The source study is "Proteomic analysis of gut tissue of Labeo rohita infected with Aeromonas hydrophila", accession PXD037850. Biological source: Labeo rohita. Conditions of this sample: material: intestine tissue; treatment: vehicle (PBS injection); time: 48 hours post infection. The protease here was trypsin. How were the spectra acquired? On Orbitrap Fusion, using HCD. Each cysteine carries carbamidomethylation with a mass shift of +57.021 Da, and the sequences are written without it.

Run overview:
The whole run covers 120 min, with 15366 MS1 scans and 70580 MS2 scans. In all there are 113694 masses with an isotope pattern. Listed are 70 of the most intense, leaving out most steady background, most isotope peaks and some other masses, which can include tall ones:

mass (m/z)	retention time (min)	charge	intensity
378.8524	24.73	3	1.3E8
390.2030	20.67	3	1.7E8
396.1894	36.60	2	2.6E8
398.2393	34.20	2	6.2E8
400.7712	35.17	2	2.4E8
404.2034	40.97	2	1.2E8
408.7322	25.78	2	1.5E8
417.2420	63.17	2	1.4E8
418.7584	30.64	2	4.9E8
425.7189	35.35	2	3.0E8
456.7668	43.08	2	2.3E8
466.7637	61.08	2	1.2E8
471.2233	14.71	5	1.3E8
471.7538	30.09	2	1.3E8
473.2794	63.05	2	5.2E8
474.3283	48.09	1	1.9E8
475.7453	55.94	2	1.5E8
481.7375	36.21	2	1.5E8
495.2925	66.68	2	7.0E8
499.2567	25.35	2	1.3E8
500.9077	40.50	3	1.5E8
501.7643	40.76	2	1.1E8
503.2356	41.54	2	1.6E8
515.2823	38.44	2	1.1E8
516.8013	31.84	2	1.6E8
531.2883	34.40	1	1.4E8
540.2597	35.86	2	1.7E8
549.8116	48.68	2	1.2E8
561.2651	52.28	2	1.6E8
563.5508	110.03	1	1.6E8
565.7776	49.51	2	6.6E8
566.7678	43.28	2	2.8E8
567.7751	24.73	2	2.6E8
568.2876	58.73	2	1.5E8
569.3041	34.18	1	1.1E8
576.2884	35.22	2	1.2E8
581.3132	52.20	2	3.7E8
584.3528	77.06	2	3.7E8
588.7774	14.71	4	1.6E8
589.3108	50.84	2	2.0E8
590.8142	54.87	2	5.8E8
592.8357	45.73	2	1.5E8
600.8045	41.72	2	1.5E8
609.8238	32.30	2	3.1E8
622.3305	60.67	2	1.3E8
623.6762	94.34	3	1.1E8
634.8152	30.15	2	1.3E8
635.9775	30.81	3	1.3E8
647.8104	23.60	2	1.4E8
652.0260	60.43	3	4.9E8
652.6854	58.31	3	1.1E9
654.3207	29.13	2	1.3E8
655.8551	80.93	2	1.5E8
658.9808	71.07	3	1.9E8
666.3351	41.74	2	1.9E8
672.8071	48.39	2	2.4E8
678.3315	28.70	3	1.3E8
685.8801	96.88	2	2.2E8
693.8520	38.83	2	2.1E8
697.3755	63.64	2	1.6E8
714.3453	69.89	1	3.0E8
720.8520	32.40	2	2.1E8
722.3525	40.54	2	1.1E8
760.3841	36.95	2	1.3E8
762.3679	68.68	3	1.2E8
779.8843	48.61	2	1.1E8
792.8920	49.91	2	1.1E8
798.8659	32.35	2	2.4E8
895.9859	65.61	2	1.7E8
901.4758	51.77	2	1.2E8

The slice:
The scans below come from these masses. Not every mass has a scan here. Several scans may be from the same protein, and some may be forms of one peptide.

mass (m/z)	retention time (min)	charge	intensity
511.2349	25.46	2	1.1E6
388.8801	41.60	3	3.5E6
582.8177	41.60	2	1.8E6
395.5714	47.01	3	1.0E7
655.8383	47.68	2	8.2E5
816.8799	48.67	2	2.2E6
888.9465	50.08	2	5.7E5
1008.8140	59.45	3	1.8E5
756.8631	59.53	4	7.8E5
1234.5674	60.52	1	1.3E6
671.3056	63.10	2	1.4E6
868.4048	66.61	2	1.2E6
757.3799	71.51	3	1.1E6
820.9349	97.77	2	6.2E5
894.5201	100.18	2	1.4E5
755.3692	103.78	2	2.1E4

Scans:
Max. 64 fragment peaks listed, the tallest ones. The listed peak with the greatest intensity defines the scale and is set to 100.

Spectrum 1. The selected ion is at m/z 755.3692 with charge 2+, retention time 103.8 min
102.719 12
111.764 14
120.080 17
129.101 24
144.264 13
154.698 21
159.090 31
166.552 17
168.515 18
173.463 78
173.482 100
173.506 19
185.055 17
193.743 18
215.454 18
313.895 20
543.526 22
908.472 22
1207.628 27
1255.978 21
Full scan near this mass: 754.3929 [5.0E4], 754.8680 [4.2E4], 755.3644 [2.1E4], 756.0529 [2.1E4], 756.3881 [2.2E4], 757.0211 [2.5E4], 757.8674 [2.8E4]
Marked peaks: nothing assigned
Hits: unassigned

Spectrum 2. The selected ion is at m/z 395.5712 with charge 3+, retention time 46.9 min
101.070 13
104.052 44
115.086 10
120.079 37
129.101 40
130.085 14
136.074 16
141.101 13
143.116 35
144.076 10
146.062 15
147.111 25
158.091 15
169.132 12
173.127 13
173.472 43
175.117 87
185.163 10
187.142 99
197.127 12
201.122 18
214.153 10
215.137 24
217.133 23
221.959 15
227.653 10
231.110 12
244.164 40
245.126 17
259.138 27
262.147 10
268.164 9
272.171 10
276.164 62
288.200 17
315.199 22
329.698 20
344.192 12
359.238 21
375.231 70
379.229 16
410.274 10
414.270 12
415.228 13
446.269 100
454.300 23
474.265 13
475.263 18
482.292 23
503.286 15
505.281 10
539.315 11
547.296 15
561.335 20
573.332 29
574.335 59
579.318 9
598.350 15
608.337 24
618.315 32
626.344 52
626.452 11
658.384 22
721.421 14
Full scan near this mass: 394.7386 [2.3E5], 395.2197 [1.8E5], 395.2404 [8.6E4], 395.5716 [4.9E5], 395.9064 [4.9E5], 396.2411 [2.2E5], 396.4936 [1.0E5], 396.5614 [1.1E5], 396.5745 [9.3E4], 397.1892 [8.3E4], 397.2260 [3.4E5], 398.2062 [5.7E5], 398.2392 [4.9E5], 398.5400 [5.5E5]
Marked peaks:
mz,ion
175.117,y1+ +R
375.231,y3+ +TV
446.269,y4+ +A
215.137,b2+ +TI
626.344,b6+
158.091,y1-NH3+
197.127,b2-H2O+
608.337,b6-H2O+
721.421,b7-H2O+
187.142,a2+
598.350,a6+
410.274,internal-IKPA
Hits:
* TIKPADIATVR: 95%
Protein: Dynein heavy chain axonemal-like protein (ROHU_022101, A0A498MSL5)

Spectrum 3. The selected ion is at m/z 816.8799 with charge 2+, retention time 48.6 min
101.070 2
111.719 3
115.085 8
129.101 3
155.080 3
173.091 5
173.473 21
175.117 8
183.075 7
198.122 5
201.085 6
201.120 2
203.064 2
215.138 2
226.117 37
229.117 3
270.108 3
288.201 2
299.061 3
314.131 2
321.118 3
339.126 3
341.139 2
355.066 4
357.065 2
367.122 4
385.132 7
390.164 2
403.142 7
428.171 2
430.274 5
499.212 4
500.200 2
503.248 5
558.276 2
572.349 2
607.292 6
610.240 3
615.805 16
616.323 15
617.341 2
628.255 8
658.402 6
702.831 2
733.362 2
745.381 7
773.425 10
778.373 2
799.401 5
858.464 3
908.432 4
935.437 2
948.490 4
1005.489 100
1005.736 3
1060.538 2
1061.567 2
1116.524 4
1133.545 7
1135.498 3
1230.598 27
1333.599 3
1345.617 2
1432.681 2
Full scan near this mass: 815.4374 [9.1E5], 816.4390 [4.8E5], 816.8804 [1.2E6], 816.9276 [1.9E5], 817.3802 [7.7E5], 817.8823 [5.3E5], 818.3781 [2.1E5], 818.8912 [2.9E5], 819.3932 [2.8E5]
Marked peaks:
mz,ion
175.117,y1+ +R
288.201,y2+ +L
430.274,y4+ +AA
745.381,y7+ +EGE
908.432,y8+ +Y
1005.489,y9+ +P
503.248,y9++
1133.545,y10+ +Q
1230.598,y11+ +P
615.805,y11++
1345.617,y12+ +D
1432.681,y13+ +S
201.085,b2+ +EA
403.142,b4+ +SD
500.200,b5+ +P
628.255,b6+ +Q
1116.524,y10-NH3+
558.276,y10-H2O++
607.292,y11-NH3++
183.075,b2-H2O+
270.108,b3-H2O+
385.132,b4-H2O+
610.240,b6-H2O+
173.091,a2+
198.122,internal-PQ-CO
203.064,internal-SD
226.117,internal-PQ
390.164,internal-PYE
428.171,internal-SDPQ
101.070,imm Q
Hits:
* EASDPQPYEGEAALR: 99%
Protein: F-actin-capping protein subunit alpha (ROHU_014044, A0A498MN53)

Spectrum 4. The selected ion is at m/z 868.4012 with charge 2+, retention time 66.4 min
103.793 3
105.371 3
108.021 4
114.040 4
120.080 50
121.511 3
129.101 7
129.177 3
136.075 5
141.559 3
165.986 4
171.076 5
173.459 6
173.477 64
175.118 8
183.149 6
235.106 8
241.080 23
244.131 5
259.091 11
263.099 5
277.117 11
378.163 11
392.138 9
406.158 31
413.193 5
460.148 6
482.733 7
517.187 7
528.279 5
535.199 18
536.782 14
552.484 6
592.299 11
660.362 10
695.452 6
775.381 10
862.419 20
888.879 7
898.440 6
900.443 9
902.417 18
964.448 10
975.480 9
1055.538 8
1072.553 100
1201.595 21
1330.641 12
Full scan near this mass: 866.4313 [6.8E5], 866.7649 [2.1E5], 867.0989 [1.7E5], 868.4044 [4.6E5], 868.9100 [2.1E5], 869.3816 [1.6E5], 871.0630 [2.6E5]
Marked peaks:
mz,ion
175.118,y1+ +R
660.362,y5+
775.381,y6+ +D
862.419,y7+ +S
1072.553,y9+ +PL
536.782,y9++
1201.595,y10+ +E
1330.641,y11+ +E
259.091,b2+ +[Acetyl]-TD
406.158,b3+ +F
535.199,b4+ +E
1055.538,y9-NH3+
592.299,y10-H2O++
241.080,b2-H2O+
517.187,b4-H2O+
378.163,a3+
235.106,internal-DF-CO
263.099,internal-DF
277.117,internal-FE
120.080,imm F
Hits:
* [Acetyl]-TDFEEPLSDEEKVR: 99%
Protein: F-actin-capping protein subunit alpha (ROHU_014044, A0A498MN53)

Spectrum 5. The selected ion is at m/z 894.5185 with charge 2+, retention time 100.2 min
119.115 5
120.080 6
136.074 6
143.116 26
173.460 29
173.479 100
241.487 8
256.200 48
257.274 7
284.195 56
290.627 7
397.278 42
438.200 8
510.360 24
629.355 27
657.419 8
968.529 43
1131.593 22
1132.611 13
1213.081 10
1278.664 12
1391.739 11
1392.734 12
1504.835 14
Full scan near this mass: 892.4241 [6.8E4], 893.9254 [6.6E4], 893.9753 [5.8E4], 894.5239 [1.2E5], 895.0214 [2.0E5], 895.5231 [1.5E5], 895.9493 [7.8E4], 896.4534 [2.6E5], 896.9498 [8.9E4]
Marked peaks:
mz,ion
1278.664,y12+
1391.739,y13+ +I
1504.835,y14+ +L
284.195,b3+ +AVL
397.278,b4+ +L
510.360,b5+ +I
143.116,a2+
256.200,a3+
1392.734,y13+ 13C
Hits:
* AVLLIGEQGTAKTVM[Oxidation]IK: 60%
* other: 40%
Protein: Dynein heavy chain axonemal-like protein (ROHU_022101, A0A498MSL5), if the peptide is right

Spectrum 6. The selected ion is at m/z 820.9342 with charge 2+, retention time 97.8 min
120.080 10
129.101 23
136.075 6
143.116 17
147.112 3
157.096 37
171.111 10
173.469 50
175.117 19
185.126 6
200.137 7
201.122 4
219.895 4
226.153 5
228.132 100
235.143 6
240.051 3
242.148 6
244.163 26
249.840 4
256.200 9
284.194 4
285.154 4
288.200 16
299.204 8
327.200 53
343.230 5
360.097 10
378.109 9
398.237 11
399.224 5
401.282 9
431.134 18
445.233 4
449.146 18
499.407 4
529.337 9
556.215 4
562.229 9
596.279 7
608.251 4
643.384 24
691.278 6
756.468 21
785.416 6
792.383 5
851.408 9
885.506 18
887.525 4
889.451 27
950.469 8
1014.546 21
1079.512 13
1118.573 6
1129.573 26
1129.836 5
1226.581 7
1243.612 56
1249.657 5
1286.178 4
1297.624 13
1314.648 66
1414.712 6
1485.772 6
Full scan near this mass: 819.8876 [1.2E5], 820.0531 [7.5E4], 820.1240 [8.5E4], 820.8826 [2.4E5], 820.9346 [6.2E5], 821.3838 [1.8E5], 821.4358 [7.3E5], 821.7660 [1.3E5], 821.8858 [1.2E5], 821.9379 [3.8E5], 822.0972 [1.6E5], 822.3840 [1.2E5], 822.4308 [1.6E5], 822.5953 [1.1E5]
Marked peaks:
mz,ion
175.117,y1+ +R
288.200,y2+ +L
401.282,y3+ +L
529.337,y4+ +Q
643.384,y5+ +N
756.468,y6+ +L
885.506,y7+ +E
1014.546,y8+ +E
1129.573,y9+ +D
1243.612,y10+ +N
1314.648,y11+ +A
157.096,b1+ +[Carbamyl]-L
228.132,b2+ +A
327.200,b3+ +V
398.237,b4+ +A
1226.581,y10-NH3+
1297.624,y11-NH3+
129.101,a1+
200.137,a2+
299.204,a3+
143.116,internal-AV-CO
171.111,internal-AV
242.148,internal-QL
285.154,internal-VAN
Hits:
* [Carbamyl]-LAVANDEELNQLLR: 90%
Protein: Core histone macro-H2A (H4Q32_008982, A0ABQ8M3Z5)

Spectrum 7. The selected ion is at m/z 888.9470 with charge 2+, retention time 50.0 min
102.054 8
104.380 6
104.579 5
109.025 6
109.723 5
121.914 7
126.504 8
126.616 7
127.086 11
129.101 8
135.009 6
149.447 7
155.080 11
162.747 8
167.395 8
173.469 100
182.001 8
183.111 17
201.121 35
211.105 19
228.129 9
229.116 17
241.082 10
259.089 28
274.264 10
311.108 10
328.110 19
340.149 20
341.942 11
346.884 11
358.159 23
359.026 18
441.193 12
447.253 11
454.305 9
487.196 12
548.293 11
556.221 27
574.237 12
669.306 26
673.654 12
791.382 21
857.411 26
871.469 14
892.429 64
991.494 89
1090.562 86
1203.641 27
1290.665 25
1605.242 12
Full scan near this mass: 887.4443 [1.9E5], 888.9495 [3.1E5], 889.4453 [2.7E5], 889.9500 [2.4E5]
Marked peaks:
mz,ion
447.253,y4+
548.293,y5+ +T
791.382,y7+ +NE
892.429,y8+ +T
991.494,y9+ +V
1090.562,y10+ +V
1203.641,y11+ +I
1290.665,y12+ +S
229.116,b2+ +EV
358.159,b3+ +E
487.196,b4+ +E
574.237,b5+ +S
129.101,y1-H2O+
211.105,b2-H2O+
340.149,b3-H2O+
556.221,b5-H2O+
669.306,b6-H2O+
102.054,a1+
201.121,a2+
241.082,internal-EE-H2O
259.089,internal-EE
Hits:
* EVEESIVVTNETQTAK: 99%
Protein: F-actin-capping protein subunit alpha (ROHU_014044, A0A498MN53)

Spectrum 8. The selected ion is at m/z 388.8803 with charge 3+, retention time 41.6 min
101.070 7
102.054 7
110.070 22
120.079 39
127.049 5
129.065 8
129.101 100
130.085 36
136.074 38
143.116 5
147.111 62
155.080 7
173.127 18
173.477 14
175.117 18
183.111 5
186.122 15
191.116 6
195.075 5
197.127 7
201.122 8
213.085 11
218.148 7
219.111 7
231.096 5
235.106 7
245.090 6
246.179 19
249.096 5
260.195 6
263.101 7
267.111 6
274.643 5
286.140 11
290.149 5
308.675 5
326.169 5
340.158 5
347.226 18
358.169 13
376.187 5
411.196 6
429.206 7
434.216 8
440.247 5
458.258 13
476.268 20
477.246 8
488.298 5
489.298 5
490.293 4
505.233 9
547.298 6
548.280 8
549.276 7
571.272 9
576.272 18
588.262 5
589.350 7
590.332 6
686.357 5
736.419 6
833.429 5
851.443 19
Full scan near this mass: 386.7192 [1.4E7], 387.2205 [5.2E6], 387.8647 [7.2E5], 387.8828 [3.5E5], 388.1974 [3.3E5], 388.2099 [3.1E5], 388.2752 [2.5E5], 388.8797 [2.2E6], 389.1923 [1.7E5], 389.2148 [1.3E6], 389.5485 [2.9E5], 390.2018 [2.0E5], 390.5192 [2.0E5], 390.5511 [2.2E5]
Marked peaks:
mz,ion
147.111,y1+ +K
246.179,y2+ +V
347.226,y3+ +T
476.268,y4+ +E
589.350,y5+ +L
736.419,y6+ +F
851.443,y7+ +D
547.298,y10++ +GGK
129.065,b2+ +AG
429.206,b5+ +GKD
576.272,b6+ +F
129.101,y1-H2O+
130.085,y1-NH3+
458.258,y4-H2O+
833.429,y7-H2O+
411.196,b5-H2O+
101.070,a2+
548.280,a6+
358.169,internal-GGKD
102.054,imm E
120.079,imm F
Hits:
* AGGKDFLETVK: 99%
Protein: Core histone macro-H2A (H4Q32_008982, A0ABQ8M3Z5)

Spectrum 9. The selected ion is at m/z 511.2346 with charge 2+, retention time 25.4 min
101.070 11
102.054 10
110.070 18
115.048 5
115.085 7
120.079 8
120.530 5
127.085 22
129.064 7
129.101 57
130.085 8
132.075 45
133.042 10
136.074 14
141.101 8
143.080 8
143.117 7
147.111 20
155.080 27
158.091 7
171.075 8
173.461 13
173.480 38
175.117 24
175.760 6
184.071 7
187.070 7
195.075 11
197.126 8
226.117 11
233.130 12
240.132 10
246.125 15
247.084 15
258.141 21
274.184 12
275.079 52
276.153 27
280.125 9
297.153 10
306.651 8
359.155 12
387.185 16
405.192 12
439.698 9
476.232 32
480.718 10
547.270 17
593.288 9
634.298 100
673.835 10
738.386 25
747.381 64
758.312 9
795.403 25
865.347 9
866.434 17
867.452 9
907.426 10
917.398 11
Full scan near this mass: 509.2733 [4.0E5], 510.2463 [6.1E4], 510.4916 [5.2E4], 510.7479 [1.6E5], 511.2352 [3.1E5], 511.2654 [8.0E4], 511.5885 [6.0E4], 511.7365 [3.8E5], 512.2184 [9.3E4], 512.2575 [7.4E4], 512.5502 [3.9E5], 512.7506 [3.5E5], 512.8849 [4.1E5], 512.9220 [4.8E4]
Marked peaks:
mz,ion
147.111,y1+ +K
276.153,y2+ +E
405.192,y3+ +E
476.232,y4+ +A
547.270,y5+ +A
634.298,y6+ +S
747.381,y7+ +L
907.426,y8+ +C
275.079,b2+ +NC
129.101,y1-H2O+
130.085,y1-NH3+
258.141,y2-H2O+
387.185,y3-H2O+
247.084,a2+
359.155,internal-SAAE
102.054,imm E
133.042,imm C(cam)
Hits:
* NCLSAAEEK: 99%
Protein: Core histone macro-H2A (H4Q32_008982, A0ABQ8M3Z5)

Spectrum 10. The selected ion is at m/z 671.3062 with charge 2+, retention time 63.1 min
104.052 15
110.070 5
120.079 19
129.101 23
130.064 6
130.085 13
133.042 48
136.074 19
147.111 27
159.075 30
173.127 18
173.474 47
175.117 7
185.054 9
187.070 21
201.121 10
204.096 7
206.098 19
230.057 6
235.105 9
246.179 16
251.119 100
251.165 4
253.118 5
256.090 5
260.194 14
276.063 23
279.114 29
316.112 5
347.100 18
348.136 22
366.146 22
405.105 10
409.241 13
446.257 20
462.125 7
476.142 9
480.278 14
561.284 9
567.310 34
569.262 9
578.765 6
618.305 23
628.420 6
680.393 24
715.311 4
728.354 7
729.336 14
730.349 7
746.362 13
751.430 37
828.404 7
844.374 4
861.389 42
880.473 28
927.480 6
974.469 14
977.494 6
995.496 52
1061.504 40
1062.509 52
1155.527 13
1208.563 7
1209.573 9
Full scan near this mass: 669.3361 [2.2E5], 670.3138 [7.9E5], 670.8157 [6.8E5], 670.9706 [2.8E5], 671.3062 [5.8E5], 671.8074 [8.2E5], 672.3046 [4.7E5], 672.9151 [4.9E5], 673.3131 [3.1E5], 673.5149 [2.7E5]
Marked peaks:
mz,ion
147.111,y1+ +K
246.179,y2+ +V
409.241,y3+ +Y
480.278,y4+ +A
567.310,y5+ +S
680.393,y6+ +L
751.430,y7+ +A
880.473,y8+ +E
995.496,y9+ +D
1155.527,y10+ +C
187.070,b2+ +DA
347.100,b3+ +C
462.125,b4+ +D
129.101,y1-H2O+
130.085,y1-NH3+
977.494,y9-H2O+
569.262,y10-H2O++
1208.563,y11-H2O+
159.075,a2+
316.112,internal-DEA
405.105,internal-CDE
476.142,internal-ACDE
133.042,imm C(cam)
136.074,imm Y
1209.573,y11-H2O+ 13C
Hits:
* DACDEALSAYVK: 99%
Protein: F-actin-capping protein subunit alpha (ROHU_014044, A0A498MN53)

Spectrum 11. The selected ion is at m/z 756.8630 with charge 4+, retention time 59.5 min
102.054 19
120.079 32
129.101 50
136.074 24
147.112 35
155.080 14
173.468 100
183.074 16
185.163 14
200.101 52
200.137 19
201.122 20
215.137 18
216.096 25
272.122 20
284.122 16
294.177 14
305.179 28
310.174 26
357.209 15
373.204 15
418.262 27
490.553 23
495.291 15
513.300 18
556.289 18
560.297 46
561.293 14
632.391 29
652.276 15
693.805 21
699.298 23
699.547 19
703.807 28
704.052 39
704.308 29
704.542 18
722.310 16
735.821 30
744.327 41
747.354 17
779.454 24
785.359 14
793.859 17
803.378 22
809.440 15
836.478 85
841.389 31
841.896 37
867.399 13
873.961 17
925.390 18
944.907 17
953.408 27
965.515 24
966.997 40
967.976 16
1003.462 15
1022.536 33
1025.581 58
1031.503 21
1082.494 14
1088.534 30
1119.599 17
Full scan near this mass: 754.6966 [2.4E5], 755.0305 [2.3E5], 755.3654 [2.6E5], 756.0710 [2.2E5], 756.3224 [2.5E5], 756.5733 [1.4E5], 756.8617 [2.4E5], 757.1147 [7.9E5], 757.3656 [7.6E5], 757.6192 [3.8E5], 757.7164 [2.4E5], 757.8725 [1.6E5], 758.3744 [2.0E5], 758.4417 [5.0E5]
Marked peaks:
mz,ion
147.112,y1+ +K
305.179,y3+ +SA
418.262,y4+ +L
632.391,y6+ +TI
779.454,y7+ +F
836.478,y8+ +G
965.515,y9+ +E
1022.536,y10+ +G
1119.599,y11+ +P
560.297,y11++
803.378,b7+
1003.462,b9+ +EA
652.276,b12++ +DAN
867.399,b16++
953.408,b18++ +DG
129.101,y1-H2O+
200.137,y2-H2O+
201.122,y2-NH3+
272.122,b5-NH3++
785.359,b7-H2O+
693.805,b13-H2O++
744.327,b14-H2O++
793.859,b15-H2O++
944.907,b18-NH3++
284.122,internal-PGE
102.054,imm E
120.079,imm F
Hits:
* KSTENDKEADANTTVEDGPGEGFTILSAK: 90%
Protein: Core histone macro-H2A (H4Q32_008982, A0ABQ8M3Z5)

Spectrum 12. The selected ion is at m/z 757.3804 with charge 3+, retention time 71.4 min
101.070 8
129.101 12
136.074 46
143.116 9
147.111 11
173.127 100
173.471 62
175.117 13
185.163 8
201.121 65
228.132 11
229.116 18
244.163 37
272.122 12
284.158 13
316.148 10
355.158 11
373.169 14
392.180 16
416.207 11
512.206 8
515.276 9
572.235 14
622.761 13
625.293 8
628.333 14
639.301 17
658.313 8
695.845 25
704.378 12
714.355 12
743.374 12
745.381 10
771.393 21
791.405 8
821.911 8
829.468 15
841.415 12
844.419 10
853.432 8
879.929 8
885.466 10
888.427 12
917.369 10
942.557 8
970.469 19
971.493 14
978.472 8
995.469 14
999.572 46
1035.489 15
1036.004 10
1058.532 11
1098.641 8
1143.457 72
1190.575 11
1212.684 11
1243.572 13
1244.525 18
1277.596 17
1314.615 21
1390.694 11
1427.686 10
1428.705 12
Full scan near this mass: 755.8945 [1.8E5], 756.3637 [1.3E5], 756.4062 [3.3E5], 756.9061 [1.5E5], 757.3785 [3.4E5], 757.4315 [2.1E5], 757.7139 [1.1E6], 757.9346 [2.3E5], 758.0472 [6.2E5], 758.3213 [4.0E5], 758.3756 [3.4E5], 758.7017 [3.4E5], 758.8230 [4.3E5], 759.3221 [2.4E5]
Marked peaks:
mz,ion
147.111,y1+ +K
244.163,y2+ +P
841.415,y7+
970.469,y8+ +E
1243.572,y10+ +CI
1314.615,y11+ +A
1427.686,y12+ +I
714.355,y12++
885.466,y15++ +QTI
1035.489,y18++ +DGQ
201.121,b2+ +TV
316.148,b3+ +D
373.169,b4+ +G
129.101,y1-H2O+
355.158,b4-H2O+
173.127,a2+
272.122,internal-VDG
101.070,imm Q
Hits:
* TVDGQQTIIACIEGHQFQPK: 99%
Protein: F-actin-capping protein subunit alpha (ROHU_014044, A0A498MN53)

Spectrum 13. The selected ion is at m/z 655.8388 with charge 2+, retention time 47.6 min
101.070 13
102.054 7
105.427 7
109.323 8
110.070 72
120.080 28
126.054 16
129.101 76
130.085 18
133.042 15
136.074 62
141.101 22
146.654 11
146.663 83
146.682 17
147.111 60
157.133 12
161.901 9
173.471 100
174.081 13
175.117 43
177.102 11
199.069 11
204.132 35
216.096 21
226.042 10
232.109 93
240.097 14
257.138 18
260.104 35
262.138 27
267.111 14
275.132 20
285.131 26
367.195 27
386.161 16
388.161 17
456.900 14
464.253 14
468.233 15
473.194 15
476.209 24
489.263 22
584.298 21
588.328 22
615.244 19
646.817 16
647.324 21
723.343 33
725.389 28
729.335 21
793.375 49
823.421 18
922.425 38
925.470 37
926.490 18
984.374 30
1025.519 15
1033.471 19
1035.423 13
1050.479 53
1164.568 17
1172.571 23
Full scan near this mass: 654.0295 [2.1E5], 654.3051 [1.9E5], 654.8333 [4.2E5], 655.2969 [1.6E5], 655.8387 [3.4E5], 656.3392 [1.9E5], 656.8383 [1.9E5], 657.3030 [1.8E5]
Marked peaks:
mz,ion
147.111,y1+ +K
262.138,y2+ +D
489.263,y4+ +NI
588.328,y5+ +V
725.389,y6+ +H
584.298,y10++
386.161,b3+ +[Acetyl]-TNQ
473.194,b4+ +S
723.343,b6+ +LH
1164.568,b10+
129.101,y1-H2O+
130.085,y1-NH3+
240.097,b2-H2O+
646.817,precursor-H2O++
647.324,precursor-NH3++
101.070,imm Q
110.070,imm H
Hits:
* [Acetyl]-TNQSLHVNIDK: 99%
Protein: 3-hydroxyanthranilate 3,4-dioxygenase (HAAO, A0ABQ8M3V6)

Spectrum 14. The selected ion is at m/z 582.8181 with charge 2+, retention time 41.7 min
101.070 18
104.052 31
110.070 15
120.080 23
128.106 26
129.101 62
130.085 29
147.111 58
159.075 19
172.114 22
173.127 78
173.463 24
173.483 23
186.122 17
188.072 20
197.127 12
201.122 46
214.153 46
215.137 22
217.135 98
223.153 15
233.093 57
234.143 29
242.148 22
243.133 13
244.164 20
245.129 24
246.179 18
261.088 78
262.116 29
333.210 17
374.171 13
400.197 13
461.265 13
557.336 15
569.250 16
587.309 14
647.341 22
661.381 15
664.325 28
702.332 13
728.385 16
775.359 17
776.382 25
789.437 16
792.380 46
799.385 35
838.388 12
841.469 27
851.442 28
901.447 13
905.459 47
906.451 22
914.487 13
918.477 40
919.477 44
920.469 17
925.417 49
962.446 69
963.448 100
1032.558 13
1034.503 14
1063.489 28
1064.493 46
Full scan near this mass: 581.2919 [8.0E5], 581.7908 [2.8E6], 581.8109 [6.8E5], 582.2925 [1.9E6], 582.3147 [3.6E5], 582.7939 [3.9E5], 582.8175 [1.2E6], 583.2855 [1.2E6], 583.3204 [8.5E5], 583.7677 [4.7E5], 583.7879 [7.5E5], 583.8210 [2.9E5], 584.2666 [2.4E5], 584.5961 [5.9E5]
The same neutral mass as scan 8, at another charge and at about the same time. Shared peaks include scan 8's y1+, y2+ and y7+.
Marked peaks:
mz,ion
147.111,y1+ +K
246.179,y2+ +V
851.442,y7+
129.101,y1-H2O+
130.085,y1-NH3+
901.447,b9-H2O+
101.070,a2+
120.080,imm F
Hits:
* AGGKDFLETVK: 90%
Protein: Core histone macro-H2A (H4Q32_008982, A0ABQ8M3Z5)

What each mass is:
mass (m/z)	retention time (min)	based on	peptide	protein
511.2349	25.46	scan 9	NCLSAAEEK	Core histone macro-H2A (A0ABQ8M3Z5)
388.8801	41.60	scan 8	AGGKDFLETVK	Core histone macro-H2A (A0ABQ8M3Z5)
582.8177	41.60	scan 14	AGGKDFLETVK	Core histone macro-H2A (A0ABQ8M3Z5)
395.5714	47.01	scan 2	TIKPADIATVR	Dynein heavy chain axonemal-like protein (A0A498MSL5)
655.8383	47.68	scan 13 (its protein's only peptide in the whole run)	[Acetyl]-TNQSLHVNIDK	HAAO (rests on one peptide)
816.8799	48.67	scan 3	EASDPQPYEGEAALR	F-actin-capping protein subunit alpha (A0A498MN53)
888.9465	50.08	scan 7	EVEESIVVTNETQTAK	F-actin-capping protein subunit alpha (A0A498MN53)
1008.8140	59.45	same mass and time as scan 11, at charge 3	KSTENDKEADANTTVEDGPGEGFTILSAK	Core histone macro-H2A (A0ABQ8M3Z5)
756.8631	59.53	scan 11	KSTENDKEADANTTVEDGPGEGFTILSAK	Core histone macro-H2A (A0ABQ8M3Z5)
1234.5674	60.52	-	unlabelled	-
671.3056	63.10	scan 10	DACDEALSAYVK	F-actin-capping protein subunit alpha (A0A498MN53)
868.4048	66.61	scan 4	[Acetyl]-TDFEEPLSDEEKVR	F-actin-capping protein subunit alpha (A0A498MN53)
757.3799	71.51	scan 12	TVDGQQTIIACIEGHQFQPK	F-actin-capping protein subunit alpha (A0A498MN53)
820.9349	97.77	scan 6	[Carbamyl]-LAVANDEELNQLLR	Core histone macro-H2A (A0ABQ8M3Z5)
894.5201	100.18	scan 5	AVLLIGEQGTAKTVM[Oxidation]IK (uncertain)	Dynein heavy chain axonemal-like protein (A0A498MSL5), if the peptide is right
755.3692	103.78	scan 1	unlabelled	-

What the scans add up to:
- Scans 3, 4, 7, 10 and 12: 5 peptides of F-actin-capping protein subunit alpha (ROHU_014044, A0A498MN53). These scans cover residues 2-15, 91-105, 109-120, 134-153 and 198-213 of its 273 residues.
- Scans 6, 8, 9, 11 and 14: 4 peptides of Core histone macro-H2A (H4Q32_008982, A0ABQ8M3Z5). These scans cover residues 83-96, 157-185, 232-242 and 292-300 of its 368 residues.